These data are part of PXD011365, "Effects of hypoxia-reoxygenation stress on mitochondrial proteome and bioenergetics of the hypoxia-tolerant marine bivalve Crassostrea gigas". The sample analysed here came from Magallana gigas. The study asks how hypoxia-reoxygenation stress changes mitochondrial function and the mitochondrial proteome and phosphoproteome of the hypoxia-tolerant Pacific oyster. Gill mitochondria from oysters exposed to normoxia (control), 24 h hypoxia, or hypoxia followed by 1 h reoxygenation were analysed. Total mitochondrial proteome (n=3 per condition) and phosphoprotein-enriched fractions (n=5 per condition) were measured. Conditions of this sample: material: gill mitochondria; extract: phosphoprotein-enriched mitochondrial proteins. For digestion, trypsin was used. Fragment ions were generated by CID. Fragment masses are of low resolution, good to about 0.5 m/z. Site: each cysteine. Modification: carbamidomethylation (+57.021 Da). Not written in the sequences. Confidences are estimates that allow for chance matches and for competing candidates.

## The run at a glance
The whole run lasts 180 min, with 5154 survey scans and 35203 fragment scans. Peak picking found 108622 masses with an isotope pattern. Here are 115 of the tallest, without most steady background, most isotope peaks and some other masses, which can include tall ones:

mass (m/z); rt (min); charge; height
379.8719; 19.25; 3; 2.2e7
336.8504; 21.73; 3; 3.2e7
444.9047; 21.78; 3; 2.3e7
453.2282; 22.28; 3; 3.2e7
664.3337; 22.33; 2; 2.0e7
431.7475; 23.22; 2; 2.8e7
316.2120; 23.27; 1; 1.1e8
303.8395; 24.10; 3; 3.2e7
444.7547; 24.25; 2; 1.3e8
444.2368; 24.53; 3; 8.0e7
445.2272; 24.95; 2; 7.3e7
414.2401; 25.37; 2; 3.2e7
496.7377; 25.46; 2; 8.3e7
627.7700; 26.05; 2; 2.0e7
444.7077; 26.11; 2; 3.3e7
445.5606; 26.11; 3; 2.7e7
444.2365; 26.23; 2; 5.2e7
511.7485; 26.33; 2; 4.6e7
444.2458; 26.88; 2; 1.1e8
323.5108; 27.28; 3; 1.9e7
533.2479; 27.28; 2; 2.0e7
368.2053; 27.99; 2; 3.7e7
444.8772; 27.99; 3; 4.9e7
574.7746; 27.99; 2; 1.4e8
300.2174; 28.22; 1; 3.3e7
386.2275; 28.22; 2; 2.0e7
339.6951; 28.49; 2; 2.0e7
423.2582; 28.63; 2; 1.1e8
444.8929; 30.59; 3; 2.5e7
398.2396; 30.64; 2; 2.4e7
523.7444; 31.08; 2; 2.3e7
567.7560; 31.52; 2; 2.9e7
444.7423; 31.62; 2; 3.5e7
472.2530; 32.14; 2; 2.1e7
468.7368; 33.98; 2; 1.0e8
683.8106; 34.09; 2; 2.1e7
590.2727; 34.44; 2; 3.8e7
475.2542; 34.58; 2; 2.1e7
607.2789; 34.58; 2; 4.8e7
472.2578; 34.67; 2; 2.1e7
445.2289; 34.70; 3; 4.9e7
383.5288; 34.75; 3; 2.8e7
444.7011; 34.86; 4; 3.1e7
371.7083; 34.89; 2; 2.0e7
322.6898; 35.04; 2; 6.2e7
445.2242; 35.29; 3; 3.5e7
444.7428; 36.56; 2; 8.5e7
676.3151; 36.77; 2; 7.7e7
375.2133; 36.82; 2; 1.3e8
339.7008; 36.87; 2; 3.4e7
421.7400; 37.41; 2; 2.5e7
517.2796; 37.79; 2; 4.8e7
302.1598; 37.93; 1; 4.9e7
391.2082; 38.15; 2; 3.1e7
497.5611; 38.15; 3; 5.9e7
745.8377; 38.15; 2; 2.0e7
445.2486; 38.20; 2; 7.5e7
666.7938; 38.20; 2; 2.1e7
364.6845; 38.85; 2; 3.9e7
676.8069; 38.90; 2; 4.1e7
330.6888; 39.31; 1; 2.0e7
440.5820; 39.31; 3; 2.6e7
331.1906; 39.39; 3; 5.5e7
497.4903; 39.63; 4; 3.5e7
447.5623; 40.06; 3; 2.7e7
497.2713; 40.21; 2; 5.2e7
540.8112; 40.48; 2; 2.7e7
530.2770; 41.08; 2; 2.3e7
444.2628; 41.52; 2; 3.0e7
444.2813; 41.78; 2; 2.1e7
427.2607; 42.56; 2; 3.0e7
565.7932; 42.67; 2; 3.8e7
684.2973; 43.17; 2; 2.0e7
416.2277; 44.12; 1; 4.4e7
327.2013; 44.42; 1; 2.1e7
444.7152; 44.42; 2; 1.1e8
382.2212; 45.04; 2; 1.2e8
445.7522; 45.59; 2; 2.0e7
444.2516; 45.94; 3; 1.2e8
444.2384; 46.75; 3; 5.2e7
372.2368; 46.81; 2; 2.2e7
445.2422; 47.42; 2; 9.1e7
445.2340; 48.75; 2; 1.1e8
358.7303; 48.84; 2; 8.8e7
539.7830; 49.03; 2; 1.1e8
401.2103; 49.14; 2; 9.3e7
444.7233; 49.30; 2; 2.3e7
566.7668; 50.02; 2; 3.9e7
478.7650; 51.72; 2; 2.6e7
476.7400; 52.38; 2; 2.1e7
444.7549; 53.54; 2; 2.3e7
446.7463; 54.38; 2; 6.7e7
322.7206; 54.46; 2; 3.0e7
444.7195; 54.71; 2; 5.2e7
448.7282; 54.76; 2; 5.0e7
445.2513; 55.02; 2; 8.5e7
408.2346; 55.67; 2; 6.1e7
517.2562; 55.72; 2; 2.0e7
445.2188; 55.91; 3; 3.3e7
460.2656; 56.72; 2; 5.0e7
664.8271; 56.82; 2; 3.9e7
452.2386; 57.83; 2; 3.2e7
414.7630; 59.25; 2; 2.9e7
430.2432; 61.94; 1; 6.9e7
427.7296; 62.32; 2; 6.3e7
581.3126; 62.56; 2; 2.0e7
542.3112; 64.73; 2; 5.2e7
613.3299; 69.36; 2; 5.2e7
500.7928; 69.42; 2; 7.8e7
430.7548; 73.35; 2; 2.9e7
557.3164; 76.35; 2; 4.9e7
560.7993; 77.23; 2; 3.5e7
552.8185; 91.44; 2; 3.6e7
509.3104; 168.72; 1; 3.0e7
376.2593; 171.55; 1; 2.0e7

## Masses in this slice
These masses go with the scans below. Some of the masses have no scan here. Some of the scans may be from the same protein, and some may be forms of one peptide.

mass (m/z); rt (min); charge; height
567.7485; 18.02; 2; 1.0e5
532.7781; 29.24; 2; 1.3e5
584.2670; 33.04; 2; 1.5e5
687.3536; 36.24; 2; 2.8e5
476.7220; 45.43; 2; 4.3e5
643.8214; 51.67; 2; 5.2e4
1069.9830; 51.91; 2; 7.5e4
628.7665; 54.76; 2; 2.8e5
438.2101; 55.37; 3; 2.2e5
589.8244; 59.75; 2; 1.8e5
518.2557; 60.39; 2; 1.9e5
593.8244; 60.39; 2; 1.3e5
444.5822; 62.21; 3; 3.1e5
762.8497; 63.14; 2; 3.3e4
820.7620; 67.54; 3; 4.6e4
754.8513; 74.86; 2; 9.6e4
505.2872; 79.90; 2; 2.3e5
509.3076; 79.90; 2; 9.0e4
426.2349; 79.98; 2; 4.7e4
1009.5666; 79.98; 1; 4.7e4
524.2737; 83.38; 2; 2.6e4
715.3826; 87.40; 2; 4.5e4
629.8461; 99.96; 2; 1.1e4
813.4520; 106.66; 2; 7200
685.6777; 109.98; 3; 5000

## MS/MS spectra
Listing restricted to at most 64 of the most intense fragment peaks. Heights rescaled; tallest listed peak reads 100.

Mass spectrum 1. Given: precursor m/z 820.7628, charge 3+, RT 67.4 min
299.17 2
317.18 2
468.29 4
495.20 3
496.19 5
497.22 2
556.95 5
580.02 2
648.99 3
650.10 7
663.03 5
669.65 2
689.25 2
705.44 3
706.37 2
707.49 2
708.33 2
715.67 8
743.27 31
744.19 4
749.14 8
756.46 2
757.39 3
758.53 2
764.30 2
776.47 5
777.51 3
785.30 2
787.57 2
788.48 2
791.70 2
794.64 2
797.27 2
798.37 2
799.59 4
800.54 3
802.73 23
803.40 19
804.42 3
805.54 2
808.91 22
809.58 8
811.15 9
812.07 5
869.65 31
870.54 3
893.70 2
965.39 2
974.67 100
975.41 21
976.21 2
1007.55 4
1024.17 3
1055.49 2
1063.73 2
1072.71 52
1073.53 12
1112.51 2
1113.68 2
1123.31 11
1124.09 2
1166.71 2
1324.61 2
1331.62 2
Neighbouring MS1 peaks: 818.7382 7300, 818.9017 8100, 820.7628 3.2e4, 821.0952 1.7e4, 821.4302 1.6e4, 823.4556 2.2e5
Identified fragments:
y7 743.27
y10 1055.49
y11++ 556.95
y13++ 648.99
y17++ 869.65
y19++ 974.67
y20++ 1024.17
y21++ 1072.71
y22++ 1123.31
b5-H2O 495.20
b5-NH3 496.19
b7-H2O 705.44
b8-NH3 803.40
b5-NH3 isotope 497.22
y7 isotope 744.19
b8-NH3 isotope 804.42
Candidate sequences: {"QSTPVPIPSQEAIGPSKPSETPGR": 0.90}
Source protein: non-specific serine/threonine protein kinase (A0A8W8HLG3, Magallana gigas)

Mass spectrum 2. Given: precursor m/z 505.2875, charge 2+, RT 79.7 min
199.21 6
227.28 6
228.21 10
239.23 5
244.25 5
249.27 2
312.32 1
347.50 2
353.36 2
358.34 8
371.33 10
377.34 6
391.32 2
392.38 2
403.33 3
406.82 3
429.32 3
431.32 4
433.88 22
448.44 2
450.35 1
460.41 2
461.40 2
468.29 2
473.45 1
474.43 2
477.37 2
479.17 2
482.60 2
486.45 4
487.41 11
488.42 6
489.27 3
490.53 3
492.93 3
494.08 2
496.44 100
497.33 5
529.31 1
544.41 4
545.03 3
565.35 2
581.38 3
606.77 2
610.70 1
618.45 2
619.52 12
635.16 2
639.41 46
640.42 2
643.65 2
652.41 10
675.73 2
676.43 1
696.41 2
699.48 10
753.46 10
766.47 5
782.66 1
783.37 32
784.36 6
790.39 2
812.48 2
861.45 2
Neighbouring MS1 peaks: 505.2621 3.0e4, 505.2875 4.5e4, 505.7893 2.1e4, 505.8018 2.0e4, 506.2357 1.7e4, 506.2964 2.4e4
Identified fragments:
y2 244.25
y3 358.34
y4 429.32
y6 639.41
y7 753.46
y7++ 377.34
y8++ 433.88
b3 371.33
b4 468.29
b5 581.38
b6 652.41
b7 766.47
y2-NH3 227.28
b2-H2O 239.23
precursor-H2O++ 496.44
y6 isotope 640.42
Candidate sequences: {"(ac)-TLNPLANPK": 0.99}
Source protein: MYND-type domain-containing protein (CGI_10014058, K1PK64, Magallana gigas)

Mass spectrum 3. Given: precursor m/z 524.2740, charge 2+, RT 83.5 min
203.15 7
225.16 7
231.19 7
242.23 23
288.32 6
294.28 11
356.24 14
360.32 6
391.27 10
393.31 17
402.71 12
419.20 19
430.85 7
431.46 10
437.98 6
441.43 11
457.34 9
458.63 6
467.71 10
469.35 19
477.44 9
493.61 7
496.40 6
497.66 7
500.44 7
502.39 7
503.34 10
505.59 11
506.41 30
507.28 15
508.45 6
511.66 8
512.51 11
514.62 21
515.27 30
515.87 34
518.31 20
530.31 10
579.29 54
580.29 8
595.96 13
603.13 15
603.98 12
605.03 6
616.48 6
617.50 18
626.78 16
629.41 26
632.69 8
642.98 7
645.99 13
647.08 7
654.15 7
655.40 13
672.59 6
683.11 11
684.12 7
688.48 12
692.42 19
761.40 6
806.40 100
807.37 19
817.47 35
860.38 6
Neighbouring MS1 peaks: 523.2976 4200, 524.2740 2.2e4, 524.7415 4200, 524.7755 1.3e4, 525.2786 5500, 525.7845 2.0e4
Identified fragments:
y3 393.31
y4 579.29
y5 692.42
y6 806.40
b2 242.23
b3 356.24
b4 469.35
b5 655.40
b2-NH3 225.16
precursor-H2O++ 515.27
y4 isotope 580.29
y6 isotope 807.37
Candidate sequences: {"IQNIWSMR": 0.99}
Source protein: D-2-hydroxyglutarate dehydrogenase, mitochondrial (A0A8W8KA21, Magallana gigas)

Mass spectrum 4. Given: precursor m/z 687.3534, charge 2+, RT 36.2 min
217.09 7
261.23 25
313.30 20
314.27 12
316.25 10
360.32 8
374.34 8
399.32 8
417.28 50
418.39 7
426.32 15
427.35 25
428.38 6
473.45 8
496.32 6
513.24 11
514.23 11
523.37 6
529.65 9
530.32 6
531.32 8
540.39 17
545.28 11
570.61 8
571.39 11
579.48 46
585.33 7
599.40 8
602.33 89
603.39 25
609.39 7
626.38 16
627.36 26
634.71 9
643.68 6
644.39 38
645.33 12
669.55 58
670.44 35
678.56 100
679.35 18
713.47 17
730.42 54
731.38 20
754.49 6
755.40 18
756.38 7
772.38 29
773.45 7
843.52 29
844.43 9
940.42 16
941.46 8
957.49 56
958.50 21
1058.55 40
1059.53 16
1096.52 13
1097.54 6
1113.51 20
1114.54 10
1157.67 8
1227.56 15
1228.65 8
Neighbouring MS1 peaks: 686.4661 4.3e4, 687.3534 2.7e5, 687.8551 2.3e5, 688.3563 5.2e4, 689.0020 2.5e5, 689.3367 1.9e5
Identified fragments:
y2 261.23
y3 360.32
y4 417.28
y5 545.28
y6 602.33
y7 730.42
y8 843.52
y9 957.49
y10 1058.55
y11 1157.67
y11++ 579.48
b2 217.09
b3 316.25
b5 531.32
b6 644.39
b7 772.38
b11 1113.51
b12 1227.56
y6-NH3 585.33
y7-NH3 713.47
b5-H2O 513.24
b5-NH3 514.23
b6-H2O 626.38
b6-NH3 627.36
b7-H2O 754.49
b7-NH3 755.40
b9-NH3 940.42
b11-NH3 1096.52
y4-H2O or b4-H2O 399.32
precursor-H2O++ 678.56
y4 isotope 418.39
y6 isotope 603.39
b6 isotope 645.33
y7 isotope 731.38
b7-NH3 isotope 756.38
b7 isotope 773.45
y8 isotope 844.43
b9-NH3 isotope 941.46
y9 isotope 958.50
y10 isotope 1059.53
b11-NH3 isotope 1097.54
b11 isotope 1114.54
b12 isotope 1228.65
Candidate sequences: {"SEVTNLQGQGVNK": 0.99}
Source protein: 5'-nucleotidase (CGI_10004752, K1R966, Magallana gigas)

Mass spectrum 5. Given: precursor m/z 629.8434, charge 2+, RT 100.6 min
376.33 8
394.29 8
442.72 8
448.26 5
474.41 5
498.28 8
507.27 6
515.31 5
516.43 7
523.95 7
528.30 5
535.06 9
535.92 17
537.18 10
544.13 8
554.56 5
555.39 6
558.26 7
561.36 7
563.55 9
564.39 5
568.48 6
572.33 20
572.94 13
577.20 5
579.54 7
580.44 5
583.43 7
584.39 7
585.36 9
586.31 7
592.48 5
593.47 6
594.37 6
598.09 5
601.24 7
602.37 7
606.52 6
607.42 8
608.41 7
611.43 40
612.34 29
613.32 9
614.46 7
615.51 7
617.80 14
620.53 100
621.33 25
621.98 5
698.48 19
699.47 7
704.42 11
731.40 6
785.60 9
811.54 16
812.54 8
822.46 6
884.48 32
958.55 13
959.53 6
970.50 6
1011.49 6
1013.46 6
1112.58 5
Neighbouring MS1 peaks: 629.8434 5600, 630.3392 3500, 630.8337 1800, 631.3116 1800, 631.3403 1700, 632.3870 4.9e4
Identified fragments:
y4 474.41
y5 611.43
y6 698.48
y7 811.54
y8 958.55
y10++ 572.33
b4 448.26
b5 561.36
b9 1011.49
b10 1112.58
y5-H2O 593.47
y5-NH3 594.37
y9-H2O++ 535.06
y10-H2O++ 563.55
precursor-H2O++ 620.53
y6 isotope 699.47
y7 isotope 812.54
y8 isotope 959.53
Candidate sequences: {"DGQFLSHLLTK": 0.99}
Source protein: Tripartite motif-containing protein 3 (CGI_10019322, K1R1M9, Magallana gigas)

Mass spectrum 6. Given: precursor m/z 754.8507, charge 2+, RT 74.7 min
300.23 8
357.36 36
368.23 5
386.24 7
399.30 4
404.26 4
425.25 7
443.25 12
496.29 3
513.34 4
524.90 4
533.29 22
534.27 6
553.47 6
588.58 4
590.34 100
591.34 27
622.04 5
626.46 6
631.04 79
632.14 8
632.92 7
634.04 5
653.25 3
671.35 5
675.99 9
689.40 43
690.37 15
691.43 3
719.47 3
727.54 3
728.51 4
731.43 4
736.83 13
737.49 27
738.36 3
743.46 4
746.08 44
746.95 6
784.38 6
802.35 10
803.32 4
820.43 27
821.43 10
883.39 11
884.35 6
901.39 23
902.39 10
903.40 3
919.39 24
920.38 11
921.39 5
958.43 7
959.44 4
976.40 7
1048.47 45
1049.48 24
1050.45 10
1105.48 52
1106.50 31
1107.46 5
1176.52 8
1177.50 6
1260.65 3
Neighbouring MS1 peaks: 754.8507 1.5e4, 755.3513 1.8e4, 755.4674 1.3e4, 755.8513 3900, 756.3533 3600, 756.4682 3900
Identified fragments:
y4 533.29
y5 590.34
y6 689.40
y7 820.43
y9 1048.47
y9++ 524.90
y10 1105.48
y10++ 553.47
y11 1176.52
y13++ 675.99
b5 404.26
b10 919.39
b11 976.40
b5-H2O 386.24
b6-H2O 443.25
b9-H2O 802.35
b10-H2O 901.39
b11-H2O 958.43
precursor-H2O++ 746.08
y4 isotope 534.27
y5 isotope 591.34
y6 isotope 690.37
y7 isotope 821.43
b10-H2O isotope 902.39
b10 isotope 920.38
b11-H2O isotope 959.44
y9 isotope 1049.48
y10 isotope 1106.50
y11 isotope 1177.50
Candidate sequences: {"TGSSAGPMMVGPNFR": 0.99}
Source protein: non-specific serine/threonine protein kinase (A0A8W8HLG3, Magallana gigas)

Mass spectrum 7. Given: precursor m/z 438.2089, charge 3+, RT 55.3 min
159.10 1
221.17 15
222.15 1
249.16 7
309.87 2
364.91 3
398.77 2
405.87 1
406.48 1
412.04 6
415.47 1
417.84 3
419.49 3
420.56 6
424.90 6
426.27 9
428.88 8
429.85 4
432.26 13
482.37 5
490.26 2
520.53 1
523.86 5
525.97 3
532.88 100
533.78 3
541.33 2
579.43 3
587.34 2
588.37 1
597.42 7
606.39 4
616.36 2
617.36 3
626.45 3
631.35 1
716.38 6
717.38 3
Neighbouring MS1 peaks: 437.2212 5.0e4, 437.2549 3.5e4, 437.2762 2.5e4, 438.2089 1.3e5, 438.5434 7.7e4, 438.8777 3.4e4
Identified fragments:
y3 432.26
y4++ 309.87
y6++ 424.90
y7++ 482.37
y8++ 532.88
y9++ 606.39
b2 249.16
a2 221.17
Candidate sequences: {"TFTDTEWEKR": 0.99}
Source protein: Peptide-methionine (R)-S-oxide reductase (CGI_10023132, K1RFH8, Magallana gigas)

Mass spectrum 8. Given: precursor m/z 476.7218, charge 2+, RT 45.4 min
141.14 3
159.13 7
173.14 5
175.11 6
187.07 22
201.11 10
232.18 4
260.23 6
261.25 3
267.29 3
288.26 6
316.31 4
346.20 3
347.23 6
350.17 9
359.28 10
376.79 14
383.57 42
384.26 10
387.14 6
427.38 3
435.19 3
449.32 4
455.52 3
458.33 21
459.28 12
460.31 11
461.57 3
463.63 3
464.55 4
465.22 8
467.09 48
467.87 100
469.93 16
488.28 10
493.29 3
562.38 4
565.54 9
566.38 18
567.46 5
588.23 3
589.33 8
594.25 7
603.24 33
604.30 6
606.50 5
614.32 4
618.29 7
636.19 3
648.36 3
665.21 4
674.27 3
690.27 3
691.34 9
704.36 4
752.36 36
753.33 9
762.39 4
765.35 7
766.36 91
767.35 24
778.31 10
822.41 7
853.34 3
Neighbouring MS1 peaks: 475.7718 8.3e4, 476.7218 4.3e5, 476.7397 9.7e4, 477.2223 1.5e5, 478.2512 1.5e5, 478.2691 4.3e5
Identified fragments:
y1 175.11
y2 288.26
y3 359.28
y4 488.28
y5 603.24
y6 766.36
y6++ 383.57
b2 187.07
b3 350.17
b4 465.22
b5 594.25
b6 665.21
b7 778.31
a2 159.13
precursor-H2O++ 467.87
y5 isotope 604.30
y6 isotope 767.35
Candidate sequences: {"GEYDEALR": 0.98}
Source protein: MYND-type domain-containing protein (CGI_10014058, K1PK64, Magallana gigas)

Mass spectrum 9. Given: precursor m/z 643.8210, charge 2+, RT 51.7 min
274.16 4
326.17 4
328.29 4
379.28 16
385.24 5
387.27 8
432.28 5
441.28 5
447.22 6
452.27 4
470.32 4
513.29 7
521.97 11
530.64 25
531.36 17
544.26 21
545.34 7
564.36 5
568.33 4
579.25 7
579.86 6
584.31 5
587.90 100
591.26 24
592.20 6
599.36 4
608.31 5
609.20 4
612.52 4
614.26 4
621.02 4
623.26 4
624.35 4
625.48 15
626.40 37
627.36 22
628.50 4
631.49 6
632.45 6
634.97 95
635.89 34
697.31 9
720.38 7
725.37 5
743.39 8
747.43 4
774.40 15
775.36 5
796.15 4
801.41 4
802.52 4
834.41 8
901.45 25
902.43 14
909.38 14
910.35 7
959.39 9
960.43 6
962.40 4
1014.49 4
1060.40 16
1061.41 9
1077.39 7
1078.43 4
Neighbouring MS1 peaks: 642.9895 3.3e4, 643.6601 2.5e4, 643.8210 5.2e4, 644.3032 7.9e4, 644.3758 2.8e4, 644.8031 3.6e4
Identified fragments:
y3 447.22
y4 544.26
y6 774.40
y7 902.43
y8 959.39
y9 1060.40
y9++ 530.64
b3 328.29
b4 385.24
b5 513.29
b7 743.39
y9-H2O++ 521.97
b6-H2O 624.35
b7-H2O 725.37
precursor-H2O++ 634.97
y4 isotope 545.34
y6 isotope 775.36
y9 isotope 1061.41
Candidate sequences: {"LLTGQETPHYQ": 0.99}
Source protein: Uncharacterized protein (A0A8W8HXZ8, Magallana gigas)

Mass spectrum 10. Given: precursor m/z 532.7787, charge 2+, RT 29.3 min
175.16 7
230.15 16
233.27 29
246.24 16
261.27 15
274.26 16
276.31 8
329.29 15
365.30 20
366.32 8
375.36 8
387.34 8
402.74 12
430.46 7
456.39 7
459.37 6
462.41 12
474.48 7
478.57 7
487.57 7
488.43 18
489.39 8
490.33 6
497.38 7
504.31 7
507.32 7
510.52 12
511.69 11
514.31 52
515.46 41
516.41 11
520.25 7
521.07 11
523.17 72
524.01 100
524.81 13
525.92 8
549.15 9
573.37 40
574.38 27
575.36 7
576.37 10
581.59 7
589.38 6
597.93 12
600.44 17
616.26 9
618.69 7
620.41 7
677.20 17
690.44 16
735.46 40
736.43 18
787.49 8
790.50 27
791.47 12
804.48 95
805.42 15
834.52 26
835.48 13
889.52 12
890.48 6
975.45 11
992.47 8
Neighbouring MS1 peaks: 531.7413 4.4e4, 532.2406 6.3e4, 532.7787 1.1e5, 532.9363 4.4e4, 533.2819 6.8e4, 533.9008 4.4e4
Identified fragments:
y1 175.16
y2 276.31
y4 462.41
y5 576.37
y7 804.48
y7++ 402.74
y8++ 459.37
b2 261.27
y7-NH3 787.49
a2 233.27
y6 or b6 690.44
precursor-H2O++ 524.01
y7 isotope 805.42
Candidate sequences: {"FINNNSVTR": 0.99}
Source protein: Cullin-1 (CGI_10027983, K1R8T6, Magallana gigas)

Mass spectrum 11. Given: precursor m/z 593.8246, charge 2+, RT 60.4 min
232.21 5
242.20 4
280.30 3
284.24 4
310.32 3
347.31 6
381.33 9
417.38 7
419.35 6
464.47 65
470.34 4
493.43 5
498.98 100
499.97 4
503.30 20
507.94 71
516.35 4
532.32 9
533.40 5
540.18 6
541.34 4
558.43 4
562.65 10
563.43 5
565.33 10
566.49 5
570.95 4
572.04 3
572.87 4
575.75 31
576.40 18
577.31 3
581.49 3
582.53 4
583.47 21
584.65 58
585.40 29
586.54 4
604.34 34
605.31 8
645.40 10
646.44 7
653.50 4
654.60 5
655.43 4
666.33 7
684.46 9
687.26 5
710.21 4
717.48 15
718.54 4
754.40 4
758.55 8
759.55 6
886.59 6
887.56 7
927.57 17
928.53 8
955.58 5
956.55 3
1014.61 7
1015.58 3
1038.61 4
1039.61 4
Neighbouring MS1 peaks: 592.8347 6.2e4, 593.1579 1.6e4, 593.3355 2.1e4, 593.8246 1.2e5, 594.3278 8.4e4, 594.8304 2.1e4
Identified fragments:
y3 347.31
y5 503.30
y6 604.34
y7 717.48
y9 927.57
y9++ 464.47
y10 1014.61
y10++ 507.94
y11++ 558.43
b5 470.34
b6 583.47
b7 684.46
b10 955.58
y10-H2O++ 498.98
b3-H2O 242.20
b6-H2O 565.33
precursor-H2O++ 584.65
y6 isotope 605.31
y7 isotope 718.54
y9 isotope 928.53
b10 isotope 956.55
y10 isotope 1015.58
Candidate sequences: {"ATSPLITGVDGR": 0.99}
Source protein: 5'-nucleotidase (CGI_10004752, K1R966, Magallana gigas)

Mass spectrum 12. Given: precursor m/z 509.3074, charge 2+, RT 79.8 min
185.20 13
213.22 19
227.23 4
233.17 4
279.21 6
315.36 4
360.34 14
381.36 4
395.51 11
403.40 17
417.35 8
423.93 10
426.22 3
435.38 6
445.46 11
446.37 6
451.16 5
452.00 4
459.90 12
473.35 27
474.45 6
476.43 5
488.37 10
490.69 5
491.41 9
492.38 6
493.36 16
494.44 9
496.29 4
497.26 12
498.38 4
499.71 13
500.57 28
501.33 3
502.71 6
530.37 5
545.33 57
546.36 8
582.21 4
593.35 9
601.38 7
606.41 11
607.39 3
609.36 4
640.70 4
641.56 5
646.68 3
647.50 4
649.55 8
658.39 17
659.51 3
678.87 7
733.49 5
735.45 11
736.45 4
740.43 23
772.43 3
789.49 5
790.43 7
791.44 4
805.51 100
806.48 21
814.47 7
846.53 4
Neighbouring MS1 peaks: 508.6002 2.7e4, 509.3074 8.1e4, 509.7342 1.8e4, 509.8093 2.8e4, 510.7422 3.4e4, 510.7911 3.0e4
Identified fragments:
y5 417.35
y6 488.37
y7 545.33
y8 658.39
y9 805.51
y9++ 403.40
b2 213.22
b4 473.35
b5 530.37
b6 601.38
b9 814.47
a2 185.20
y4 or b3 360.34
precursor-H2O++ 500.57
b4 isotope 474.45
y7 isotope 546.36
y8 isotope 659.51
y9 isotope 806.48
Candidate sequences: {"IVFLGAGGVGK": 0.99}
Source protein: GTP-binding protein Di-Ras2 (CGI_10016697, K1QQF2, Magallana gigas)

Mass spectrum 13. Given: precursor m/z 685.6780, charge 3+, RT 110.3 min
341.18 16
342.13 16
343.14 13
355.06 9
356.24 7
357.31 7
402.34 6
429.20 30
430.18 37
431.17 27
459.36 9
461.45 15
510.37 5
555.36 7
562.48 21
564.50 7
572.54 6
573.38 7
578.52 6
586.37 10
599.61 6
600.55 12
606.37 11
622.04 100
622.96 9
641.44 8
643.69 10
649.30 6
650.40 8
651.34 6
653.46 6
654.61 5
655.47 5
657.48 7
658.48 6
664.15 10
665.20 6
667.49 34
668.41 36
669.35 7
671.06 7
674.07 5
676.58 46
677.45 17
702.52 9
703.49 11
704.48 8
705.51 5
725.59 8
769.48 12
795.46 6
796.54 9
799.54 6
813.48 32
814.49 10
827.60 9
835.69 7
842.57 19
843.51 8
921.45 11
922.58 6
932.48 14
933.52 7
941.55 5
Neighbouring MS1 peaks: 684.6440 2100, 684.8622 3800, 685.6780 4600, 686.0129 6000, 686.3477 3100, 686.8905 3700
Identified fragments:
y4 402.34
y5 459.36
y6 606.37
y7 769.48
y8 932.48
y10++ 573.38
y11++ 622.04
b8 813.48
b11++ 562.48
b13++ 725.59
b15++ 827.60
b8-H2O 795.46
b8 isotope 814.49
y8 isotope 933.52
Candidate sequences: {"QLGQSEGIPNVYYFGPSAK": 0.99}
Source protein: non-specific serine/threonine protein kinase (A0A8W8HLG3, Magallana gigas)

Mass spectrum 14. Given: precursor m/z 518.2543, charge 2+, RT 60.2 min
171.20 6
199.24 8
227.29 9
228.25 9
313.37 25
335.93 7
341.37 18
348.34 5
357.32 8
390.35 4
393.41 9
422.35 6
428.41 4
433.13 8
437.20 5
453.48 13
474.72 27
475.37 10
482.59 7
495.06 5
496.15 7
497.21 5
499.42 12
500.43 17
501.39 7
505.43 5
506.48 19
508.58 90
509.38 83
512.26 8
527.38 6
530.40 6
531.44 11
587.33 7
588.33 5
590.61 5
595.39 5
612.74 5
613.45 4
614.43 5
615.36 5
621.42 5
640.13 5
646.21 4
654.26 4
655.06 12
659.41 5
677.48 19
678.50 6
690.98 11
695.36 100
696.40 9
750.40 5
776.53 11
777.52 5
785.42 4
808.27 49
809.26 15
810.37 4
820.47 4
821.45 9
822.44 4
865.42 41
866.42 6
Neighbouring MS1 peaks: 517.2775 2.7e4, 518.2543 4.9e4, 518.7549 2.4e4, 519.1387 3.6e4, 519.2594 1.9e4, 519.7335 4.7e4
Identified fragments:
y3 422.35
y5 695.36
y6 808.27
y7 865.42
b2 171.20
b3 228.25
b4 341.37
b5 527.38
b6 614.43
a5 499.42
y5 isotope 696.40
y6 isotope 809.26
y7 isotope 866.42
Candidate sequences: {"AVGIWSCSR": 0.99}
Source protein: 60S ribosomal protein L37a (A0A8W8MAL1, Magallana gigas)

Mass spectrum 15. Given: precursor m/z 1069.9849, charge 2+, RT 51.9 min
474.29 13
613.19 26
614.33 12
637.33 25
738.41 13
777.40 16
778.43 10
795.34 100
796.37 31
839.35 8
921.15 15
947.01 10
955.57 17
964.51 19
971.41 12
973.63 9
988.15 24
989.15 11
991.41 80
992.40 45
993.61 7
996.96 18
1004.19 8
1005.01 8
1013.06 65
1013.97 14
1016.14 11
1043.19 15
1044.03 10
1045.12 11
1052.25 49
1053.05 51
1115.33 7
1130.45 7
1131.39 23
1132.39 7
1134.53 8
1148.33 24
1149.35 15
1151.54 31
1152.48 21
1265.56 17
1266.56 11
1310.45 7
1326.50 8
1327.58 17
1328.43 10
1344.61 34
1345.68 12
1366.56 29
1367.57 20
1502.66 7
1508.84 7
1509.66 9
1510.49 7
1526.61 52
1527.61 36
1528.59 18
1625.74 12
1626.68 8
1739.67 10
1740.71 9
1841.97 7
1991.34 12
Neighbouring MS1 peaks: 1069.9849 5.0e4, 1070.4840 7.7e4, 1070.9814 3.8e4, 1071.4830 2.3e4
Identified fragments: none made
Candidate sequences: not identified

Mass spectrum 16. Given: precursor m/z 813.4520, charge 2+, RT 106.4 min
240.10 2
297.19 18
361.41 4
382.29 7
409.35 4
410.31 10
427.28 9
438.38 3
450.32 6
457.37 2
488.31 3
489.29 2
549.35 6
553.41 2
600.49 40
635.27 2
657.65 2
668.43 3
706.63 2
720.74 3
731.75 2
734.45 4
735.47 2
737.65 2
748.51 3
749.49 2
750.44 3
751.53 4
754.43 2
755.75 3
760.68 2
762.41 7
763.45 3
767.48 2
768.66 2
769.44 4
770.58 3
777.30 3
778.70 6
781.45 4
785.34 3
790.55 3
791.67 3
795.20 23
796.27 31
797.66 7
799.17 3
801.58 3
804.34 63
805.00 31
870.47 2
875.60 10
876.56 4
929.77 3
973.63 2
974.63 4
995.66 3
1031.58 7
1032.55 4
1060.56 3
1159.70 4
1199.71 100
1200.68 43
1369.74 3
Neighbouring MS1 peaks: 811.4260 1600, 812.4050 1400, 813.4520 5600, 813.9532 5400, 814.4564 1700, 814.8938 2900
Identified fragments: none made
Candidate sequences: unidentified

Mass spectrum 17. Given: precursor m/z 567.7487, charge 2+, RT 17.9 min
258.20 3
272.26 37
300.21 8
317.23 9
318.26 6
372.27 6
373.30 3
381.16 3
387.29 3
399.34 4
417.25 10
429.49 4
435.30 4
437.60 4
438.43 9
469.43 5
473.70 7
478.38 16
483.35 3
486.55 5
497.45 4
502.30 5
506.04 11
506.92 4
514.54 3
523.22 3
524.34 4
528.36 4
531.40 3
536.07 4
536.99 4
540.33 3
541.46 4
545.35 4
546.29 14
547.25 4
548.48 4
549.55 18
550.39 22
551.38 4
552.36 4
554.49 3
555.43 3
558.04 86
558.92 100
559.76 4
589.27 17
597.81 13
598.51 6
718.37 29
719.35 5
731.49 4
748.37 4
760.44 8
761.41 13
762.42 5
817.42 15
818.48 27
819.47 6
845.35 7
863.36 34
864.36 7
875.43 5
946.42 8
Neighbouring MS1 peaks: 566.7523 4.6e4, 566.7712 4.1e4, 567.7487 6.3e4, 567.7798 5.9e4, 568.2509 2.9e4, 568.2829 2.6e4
Identified fragments:
y2 272.26
y3 387.29
y4 502.30
y5 589.27
y6 718.37
y7 817.42
y8 946.42
b4 417.25
b5 546.29
b7 748.37
b8 863.36
b3-H2O 300.21
b5-H2O 528.36
b8-H2O 845.35
precursor-H2O++ 558.92
b5 isotope 547.25
y6 isotope 719.35
b8 isotope 864.36
Candidate sequences: {"STEVESDDPR": 0.99}
Source protein: Peptide-methionine (R)-S-oxide reductase (CGI_10023132, K1RFH8, Magallana gigas)

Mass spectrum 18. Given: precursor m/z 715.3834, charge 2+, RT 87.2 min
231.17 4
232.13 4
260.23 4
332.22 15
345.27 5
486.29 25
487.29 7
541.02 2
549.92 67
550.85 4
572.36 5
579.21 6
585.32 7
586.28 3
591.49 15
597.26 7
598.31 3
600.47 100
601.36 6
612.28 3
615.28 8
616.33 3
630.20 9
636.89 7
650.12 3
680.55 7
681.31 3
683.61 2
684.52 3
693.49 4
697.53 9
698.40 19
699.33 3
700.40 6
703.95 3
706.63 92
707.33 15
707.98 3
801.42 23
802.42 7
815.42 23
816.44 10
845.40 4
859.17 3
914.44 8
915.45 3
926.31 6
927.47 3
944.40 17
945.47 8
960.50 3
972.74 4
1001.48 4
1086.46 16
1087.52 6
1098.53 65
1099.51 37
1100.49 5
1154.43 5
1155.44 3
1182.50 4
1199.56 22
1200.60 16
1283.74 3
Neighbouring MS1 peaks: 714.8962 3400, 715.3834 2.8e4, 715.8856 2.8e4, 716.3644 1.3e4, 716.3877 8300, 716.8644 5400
Identified fragments:
y2 260.23
y4 486.29
y5 585.32
y7 815.42
y8 914.44
y9 1001.48
y10 1098.53
y10++ 549.92
y11 1199.56
y11++ 600.47
b2 231.17
b3 332.22
b6 615.28
b8 845.40
b9 944.40
b12 1283.74
y11-NH3 1182.50
y11-H2O++ 591.49
b6-H2O 597.26
b7-H2O 698.40
precursor-H2O++ 706.63
precursor-NH3++ 707.33
y4 isotope 487.29
y5 isotope 586.28
b6-H2O isotope 598.31
b6 isotope 616.33
b7-H2O isotope 699.33
y7 isotope 816.44
y8 isotope 915.45
b9 isotope 945.47
y10 isotope 1099.51
y11 isotope 1200.60
Candidate sequences: {"MVTPSVTEVPELK": 0.99}
Source protein: Small integral membrane protein 12 (A0A8W8I8H8, Magallana gigas)

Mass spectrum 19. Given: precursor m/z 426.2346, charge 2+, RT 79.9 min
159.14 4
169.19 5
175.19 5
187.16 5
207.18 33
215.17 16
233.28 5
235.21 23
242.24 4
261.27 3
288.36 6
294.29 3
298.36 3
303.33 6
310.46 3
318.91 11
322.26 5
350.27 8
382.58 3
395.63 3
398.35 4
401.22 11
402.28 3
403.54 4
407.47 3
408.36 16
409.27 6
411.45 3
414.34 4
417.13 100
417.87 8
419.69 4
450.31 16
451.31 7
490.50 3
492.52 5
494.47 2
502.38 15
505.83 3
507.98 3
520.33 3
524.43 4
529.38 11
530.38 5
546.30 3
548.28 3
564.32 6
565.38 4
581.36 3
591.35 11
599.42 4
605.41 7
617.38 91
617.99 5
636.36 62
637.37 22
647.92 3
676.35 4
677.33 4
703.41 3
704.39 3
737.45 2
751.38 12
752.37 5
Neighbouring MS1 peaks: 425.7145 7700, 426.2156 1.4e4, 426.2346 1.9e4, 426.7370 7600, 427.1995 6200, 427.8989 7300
Identified fragments:
y1 175.19
y2 288.36
y3 401.22
y4 502.38
y5 617.38
b2 235.21
b3 350.27
b5 564.32
b6 677.33
y5-H2O 599.42
b5-H2O 546.30
a2 207.18
a3 322.26
precursor-H2O++ 417.13
y3 isotope 402.28
Candidate sequences: {"SFDTLLR": 0.99}
Source protein: KY-like immunoglobulin-like domain-containing protein (A0A8W8J039, Magallana gigas)

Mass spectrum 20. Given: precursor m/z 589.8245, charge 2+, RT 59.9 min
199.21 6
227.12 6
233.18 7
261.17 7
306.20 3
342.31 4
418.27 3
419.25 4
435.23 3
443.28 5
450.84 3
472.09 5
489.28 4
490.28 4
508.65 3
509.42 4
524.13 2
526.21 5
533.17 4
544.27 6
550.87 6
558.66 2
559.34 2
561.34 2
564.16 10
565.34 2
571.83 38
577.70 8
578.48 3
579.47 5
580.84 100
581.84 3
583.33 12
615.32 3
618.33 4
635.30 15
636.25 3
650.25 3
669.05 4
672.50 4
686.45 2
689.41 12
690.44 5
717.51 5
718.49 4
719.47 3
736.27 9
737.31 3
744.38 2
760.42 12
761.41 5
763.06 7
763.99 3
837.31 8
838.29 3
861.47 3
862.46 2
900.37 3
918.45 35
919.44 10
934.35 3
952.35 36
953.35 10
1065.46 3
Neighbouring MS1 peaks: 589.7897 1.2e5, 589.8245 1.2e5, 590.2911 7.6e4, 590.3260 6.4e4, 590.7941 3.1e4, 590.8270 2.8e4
Identified fragments:
y4 418.27
y5 489.28
y6 618.33
y7 689.41
y8 760.42
y9 861.47
y10 918.45
b2 261.17
b4 419.25
b5 490.28
b6 561.34
b8 761.41
b9 862.46
a2 233.18
precursor-H2O++ 580.84
y10 isotope 919.44
Candidate sequences: {"LFGTAAEATAVK": 0.99}
Source protein: Hypoxia up-regulated protein 1 (CGI_10027129, K1QBF7, Magallana gigas)

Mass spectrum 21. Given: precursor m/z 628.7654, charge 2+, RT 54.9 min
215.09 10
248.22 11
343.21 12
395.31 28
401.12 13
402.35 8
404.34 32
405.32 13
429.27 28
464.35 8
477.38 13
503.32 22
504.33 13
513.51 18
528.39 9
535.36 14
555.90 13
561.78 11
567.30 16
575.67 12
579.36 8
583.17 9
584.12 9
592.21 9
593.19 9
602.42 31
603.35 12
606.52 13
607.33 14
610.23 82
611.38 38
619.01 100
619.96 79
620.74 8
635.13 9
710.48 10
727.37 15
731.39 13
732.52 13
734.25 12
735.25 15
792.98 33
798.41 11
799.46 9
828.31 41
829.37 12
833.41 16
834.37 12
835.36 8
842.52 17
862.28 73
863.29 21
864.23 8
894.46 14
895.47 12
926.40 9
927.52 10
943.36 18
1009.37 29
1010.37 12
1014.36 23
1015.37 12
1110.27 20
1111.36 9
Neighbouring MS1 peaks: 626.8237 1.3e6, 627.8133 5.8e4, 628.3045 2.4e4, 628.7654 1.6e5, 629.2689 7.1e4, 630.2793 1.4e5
Identified fragments: none made
Candidate sequences: no confident match

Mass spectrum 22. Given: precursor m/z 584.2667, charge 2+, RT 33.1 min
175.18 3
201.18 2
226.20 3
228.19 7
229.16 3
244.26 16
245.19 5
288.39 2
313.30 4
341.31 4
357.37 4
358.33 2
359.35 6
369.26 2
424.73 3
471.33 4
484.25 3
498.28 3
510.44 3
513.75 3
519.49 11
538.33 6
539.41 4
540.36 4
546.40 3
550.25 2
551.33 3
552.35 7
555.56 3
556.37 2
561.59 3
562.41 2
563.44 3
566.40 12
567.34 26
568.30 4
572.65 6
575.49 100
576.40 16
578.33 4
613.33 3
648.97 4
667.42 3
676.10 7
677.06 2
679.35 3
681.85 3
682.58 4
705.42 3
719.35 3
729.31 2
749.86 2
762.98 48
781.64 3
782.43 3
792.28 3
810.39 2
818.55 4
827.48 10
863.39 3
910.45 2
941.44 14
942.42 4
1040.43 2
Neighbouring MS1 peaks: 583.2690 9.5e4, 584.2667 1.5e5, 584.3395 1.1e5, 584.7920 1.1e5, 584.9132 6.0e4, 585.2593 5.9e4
Identified fragments: none made
Candidate sequences: unidentified

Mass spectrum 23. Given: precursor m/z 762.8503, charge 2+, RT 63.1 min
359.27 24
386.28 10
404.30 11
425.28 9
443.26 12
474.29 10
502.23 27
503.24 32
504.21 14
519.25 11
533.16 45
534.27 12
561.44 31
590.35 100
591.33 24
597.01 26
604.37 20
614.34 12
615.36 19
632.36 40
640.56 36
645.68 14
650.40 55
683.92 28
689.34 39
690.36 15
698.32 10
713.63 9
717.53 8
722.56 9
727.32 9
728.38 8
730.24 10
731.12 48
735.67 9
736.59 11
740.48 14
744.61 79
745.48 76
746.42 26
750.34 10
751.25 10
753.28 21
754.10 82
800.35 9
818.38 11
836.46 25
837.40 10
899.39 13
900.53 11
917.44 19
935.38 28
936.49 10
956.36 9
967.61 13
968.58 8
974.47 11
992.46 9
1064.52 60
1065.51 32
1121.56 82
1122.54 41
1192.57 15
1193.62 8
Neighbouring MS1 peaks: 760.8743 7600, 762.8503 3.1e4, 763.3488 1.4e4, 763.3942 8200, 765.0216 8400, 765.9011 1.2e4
Compared with scan 6, this peptide measures about 16.00 Da heavier. The peaks in common include scan 6's b5 and y5. Shifted by that mass: that scan's b10 to 935.38, b11 to 992.46, y7 to 836.46, y9 to 1064.52, y10 to 1121.56.
Identified fragments:
y5 590.35
y7 836.46
y8 967.61
y9 1064.52
y10 1121.56
y10++ 561.44
y11 1192.57
y11++ 597.01
y12++ 640.56
y13++ 683.92
b5 404.30
b10 935.38
b11 992.46
b5-H2O 386.28
b6-H2O 443.26
b9-H2O 818.38
b10-H2O 917.44
b11-H2O 974.47
y4 or y9++ 533.16
b8 or y6 689.34
precursor-H2O++ 754.10
y5 isotope 591.33
y7 isotope 837.40
b10 isotope 936.49
y8 isotope 968.58
y9 isotope 1065.51
y10 isotope 1122.54
y11 isotope 1193.62
Candidate sequences: {"TGSSAGPMM(ox)VGPNFR": 0.65, "TGSSAGPM(ox)MVGPNFR": 0.35}
The doubt is over which residue is modified.
Source protein: non-specific serine/threonine protein kinase (A0A8W8HLG3, Magallana gigas)

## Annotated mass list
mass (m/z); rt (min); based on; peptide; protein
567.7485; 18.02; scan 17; STEVESDDPR; Peptide-methionine (R)-S-oxide reductase (K1RFH8)
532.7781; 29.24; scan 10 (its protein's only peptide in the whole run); FINNNSVTR; Cullin-1 (K1R8T6) (rests on one peptide)
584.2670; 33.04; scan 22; unassigned; -
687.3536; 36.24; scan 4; SEVTNLQGQGVNK; 5'-nucleotidase (K1R966)
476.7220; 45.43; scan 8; GEYDEALR; MYND-type domain-containing protein (K1PK64)
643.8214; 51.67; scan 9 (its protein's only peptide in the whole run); LLTGQETPHYQ; Uncharacterized protein (A0A8W8HXZ8) (rests on one peptide)
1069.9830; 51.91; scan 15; unassigned; -
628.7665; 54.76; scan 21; unassigned; -
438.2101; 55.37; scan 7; TFTDTEWEKR; Peptide-methionine (R)-S-oxide reductase (K1RFH8)
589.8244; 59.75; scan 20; LFGTAAEATAVK; Hypoxia up-regulated protein 1 (K1QBF7)
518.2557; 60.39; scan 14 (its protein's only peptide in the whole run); AVGIWSCSR; 60S ribosomal protein L37a (A0A8W8MAL1) (rests on one peptide)
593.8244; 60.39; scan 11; ATSPLITGVDGR; 5'-nucleotidase (K1R966)
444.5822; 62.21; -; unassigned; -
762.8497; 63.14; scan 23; TGSSAGPMM(ox)VGPNFR (site uncertain); non-specific serine/threonine protein kinase (A0A8W8HLG3)
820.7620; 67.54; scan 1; QSTPVPIPSQEAIGPSKPSETPGR; non-specific serine/threonine protein kinase (A0A8W8HLG3)
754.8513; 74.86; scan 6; TGSSAGPMMVGPNFR; non-specific serine/threonine protein kinase (A0A8W8HLG3)
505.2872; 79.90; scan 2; (ac)-TLNPLANPK; MYND-type domain-containing protein (K1PK64)
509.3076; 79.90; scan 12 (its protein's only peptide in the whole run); IVFLGAGGVGK; GTP-binding protein Di-Ras2 (K1QQF2) (rests on one peptide)
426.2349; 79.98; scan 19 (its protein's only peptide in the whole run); SFDTLLR; KY-like immunoglobulin-like domain-containing protein (A0A8W8J039) (rests on one peptide)
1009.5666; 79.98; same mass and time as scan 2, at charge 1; (ac)-TLNPLANPK; MYND-type domain-containing protein (K1PK64)
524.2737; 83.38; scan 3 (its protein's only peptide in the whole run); IQNIWSMR; D-2-hydroxyglutarate dehydrogenase, mitochondrial (A0A8W8KA21) (rests on one peptide)
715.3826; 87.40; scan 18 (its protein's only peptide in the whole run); MVTPSVTEVPELK; Small integral membrane protein 12 (A0A8W8I8H8) (rests on one peptide)
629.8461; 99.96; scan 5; DGQFLSHLLTK; Tripartite motif-containing protein 3 (K1R1M9)
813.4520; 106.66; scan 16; unassigned; -
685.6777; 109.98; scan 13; QLGQSEGIPNVYYFGPSAK; non-specific serine/threonine protein kinase (A0A8W8HLG3)

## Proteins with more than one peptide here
- Scans 1, 6, 13 and 23: 3 peptides of non-specific serine/threonine protein kinase (A0A8W8HLG3, Magallana gigas). These scans cover residues 27-41, 89-107 and 327-350 of its 460 residues.
- Scans 2 and 8: 2 peptides of MYND-type domain-containing protein (CGI_10014058, K1PK64, Magallana gigas). These scans cover residues 2-10 and 185-192 of its 365 residues.
- Scans 4 and 11: 2 peptides of 5'-nucleotidase (CGI_10004752, K1R966, Magallana gigas). These scans cover residues 199-211 and 532-543 of its 579 residues.
- Scans 7 and 17: 2 peptides of Peptide-methionine (R)-S-oxide reductase (CGI_10023132, K1RFH8, Magallana gigas). These scans cover residues 50-69 of its 194 residues.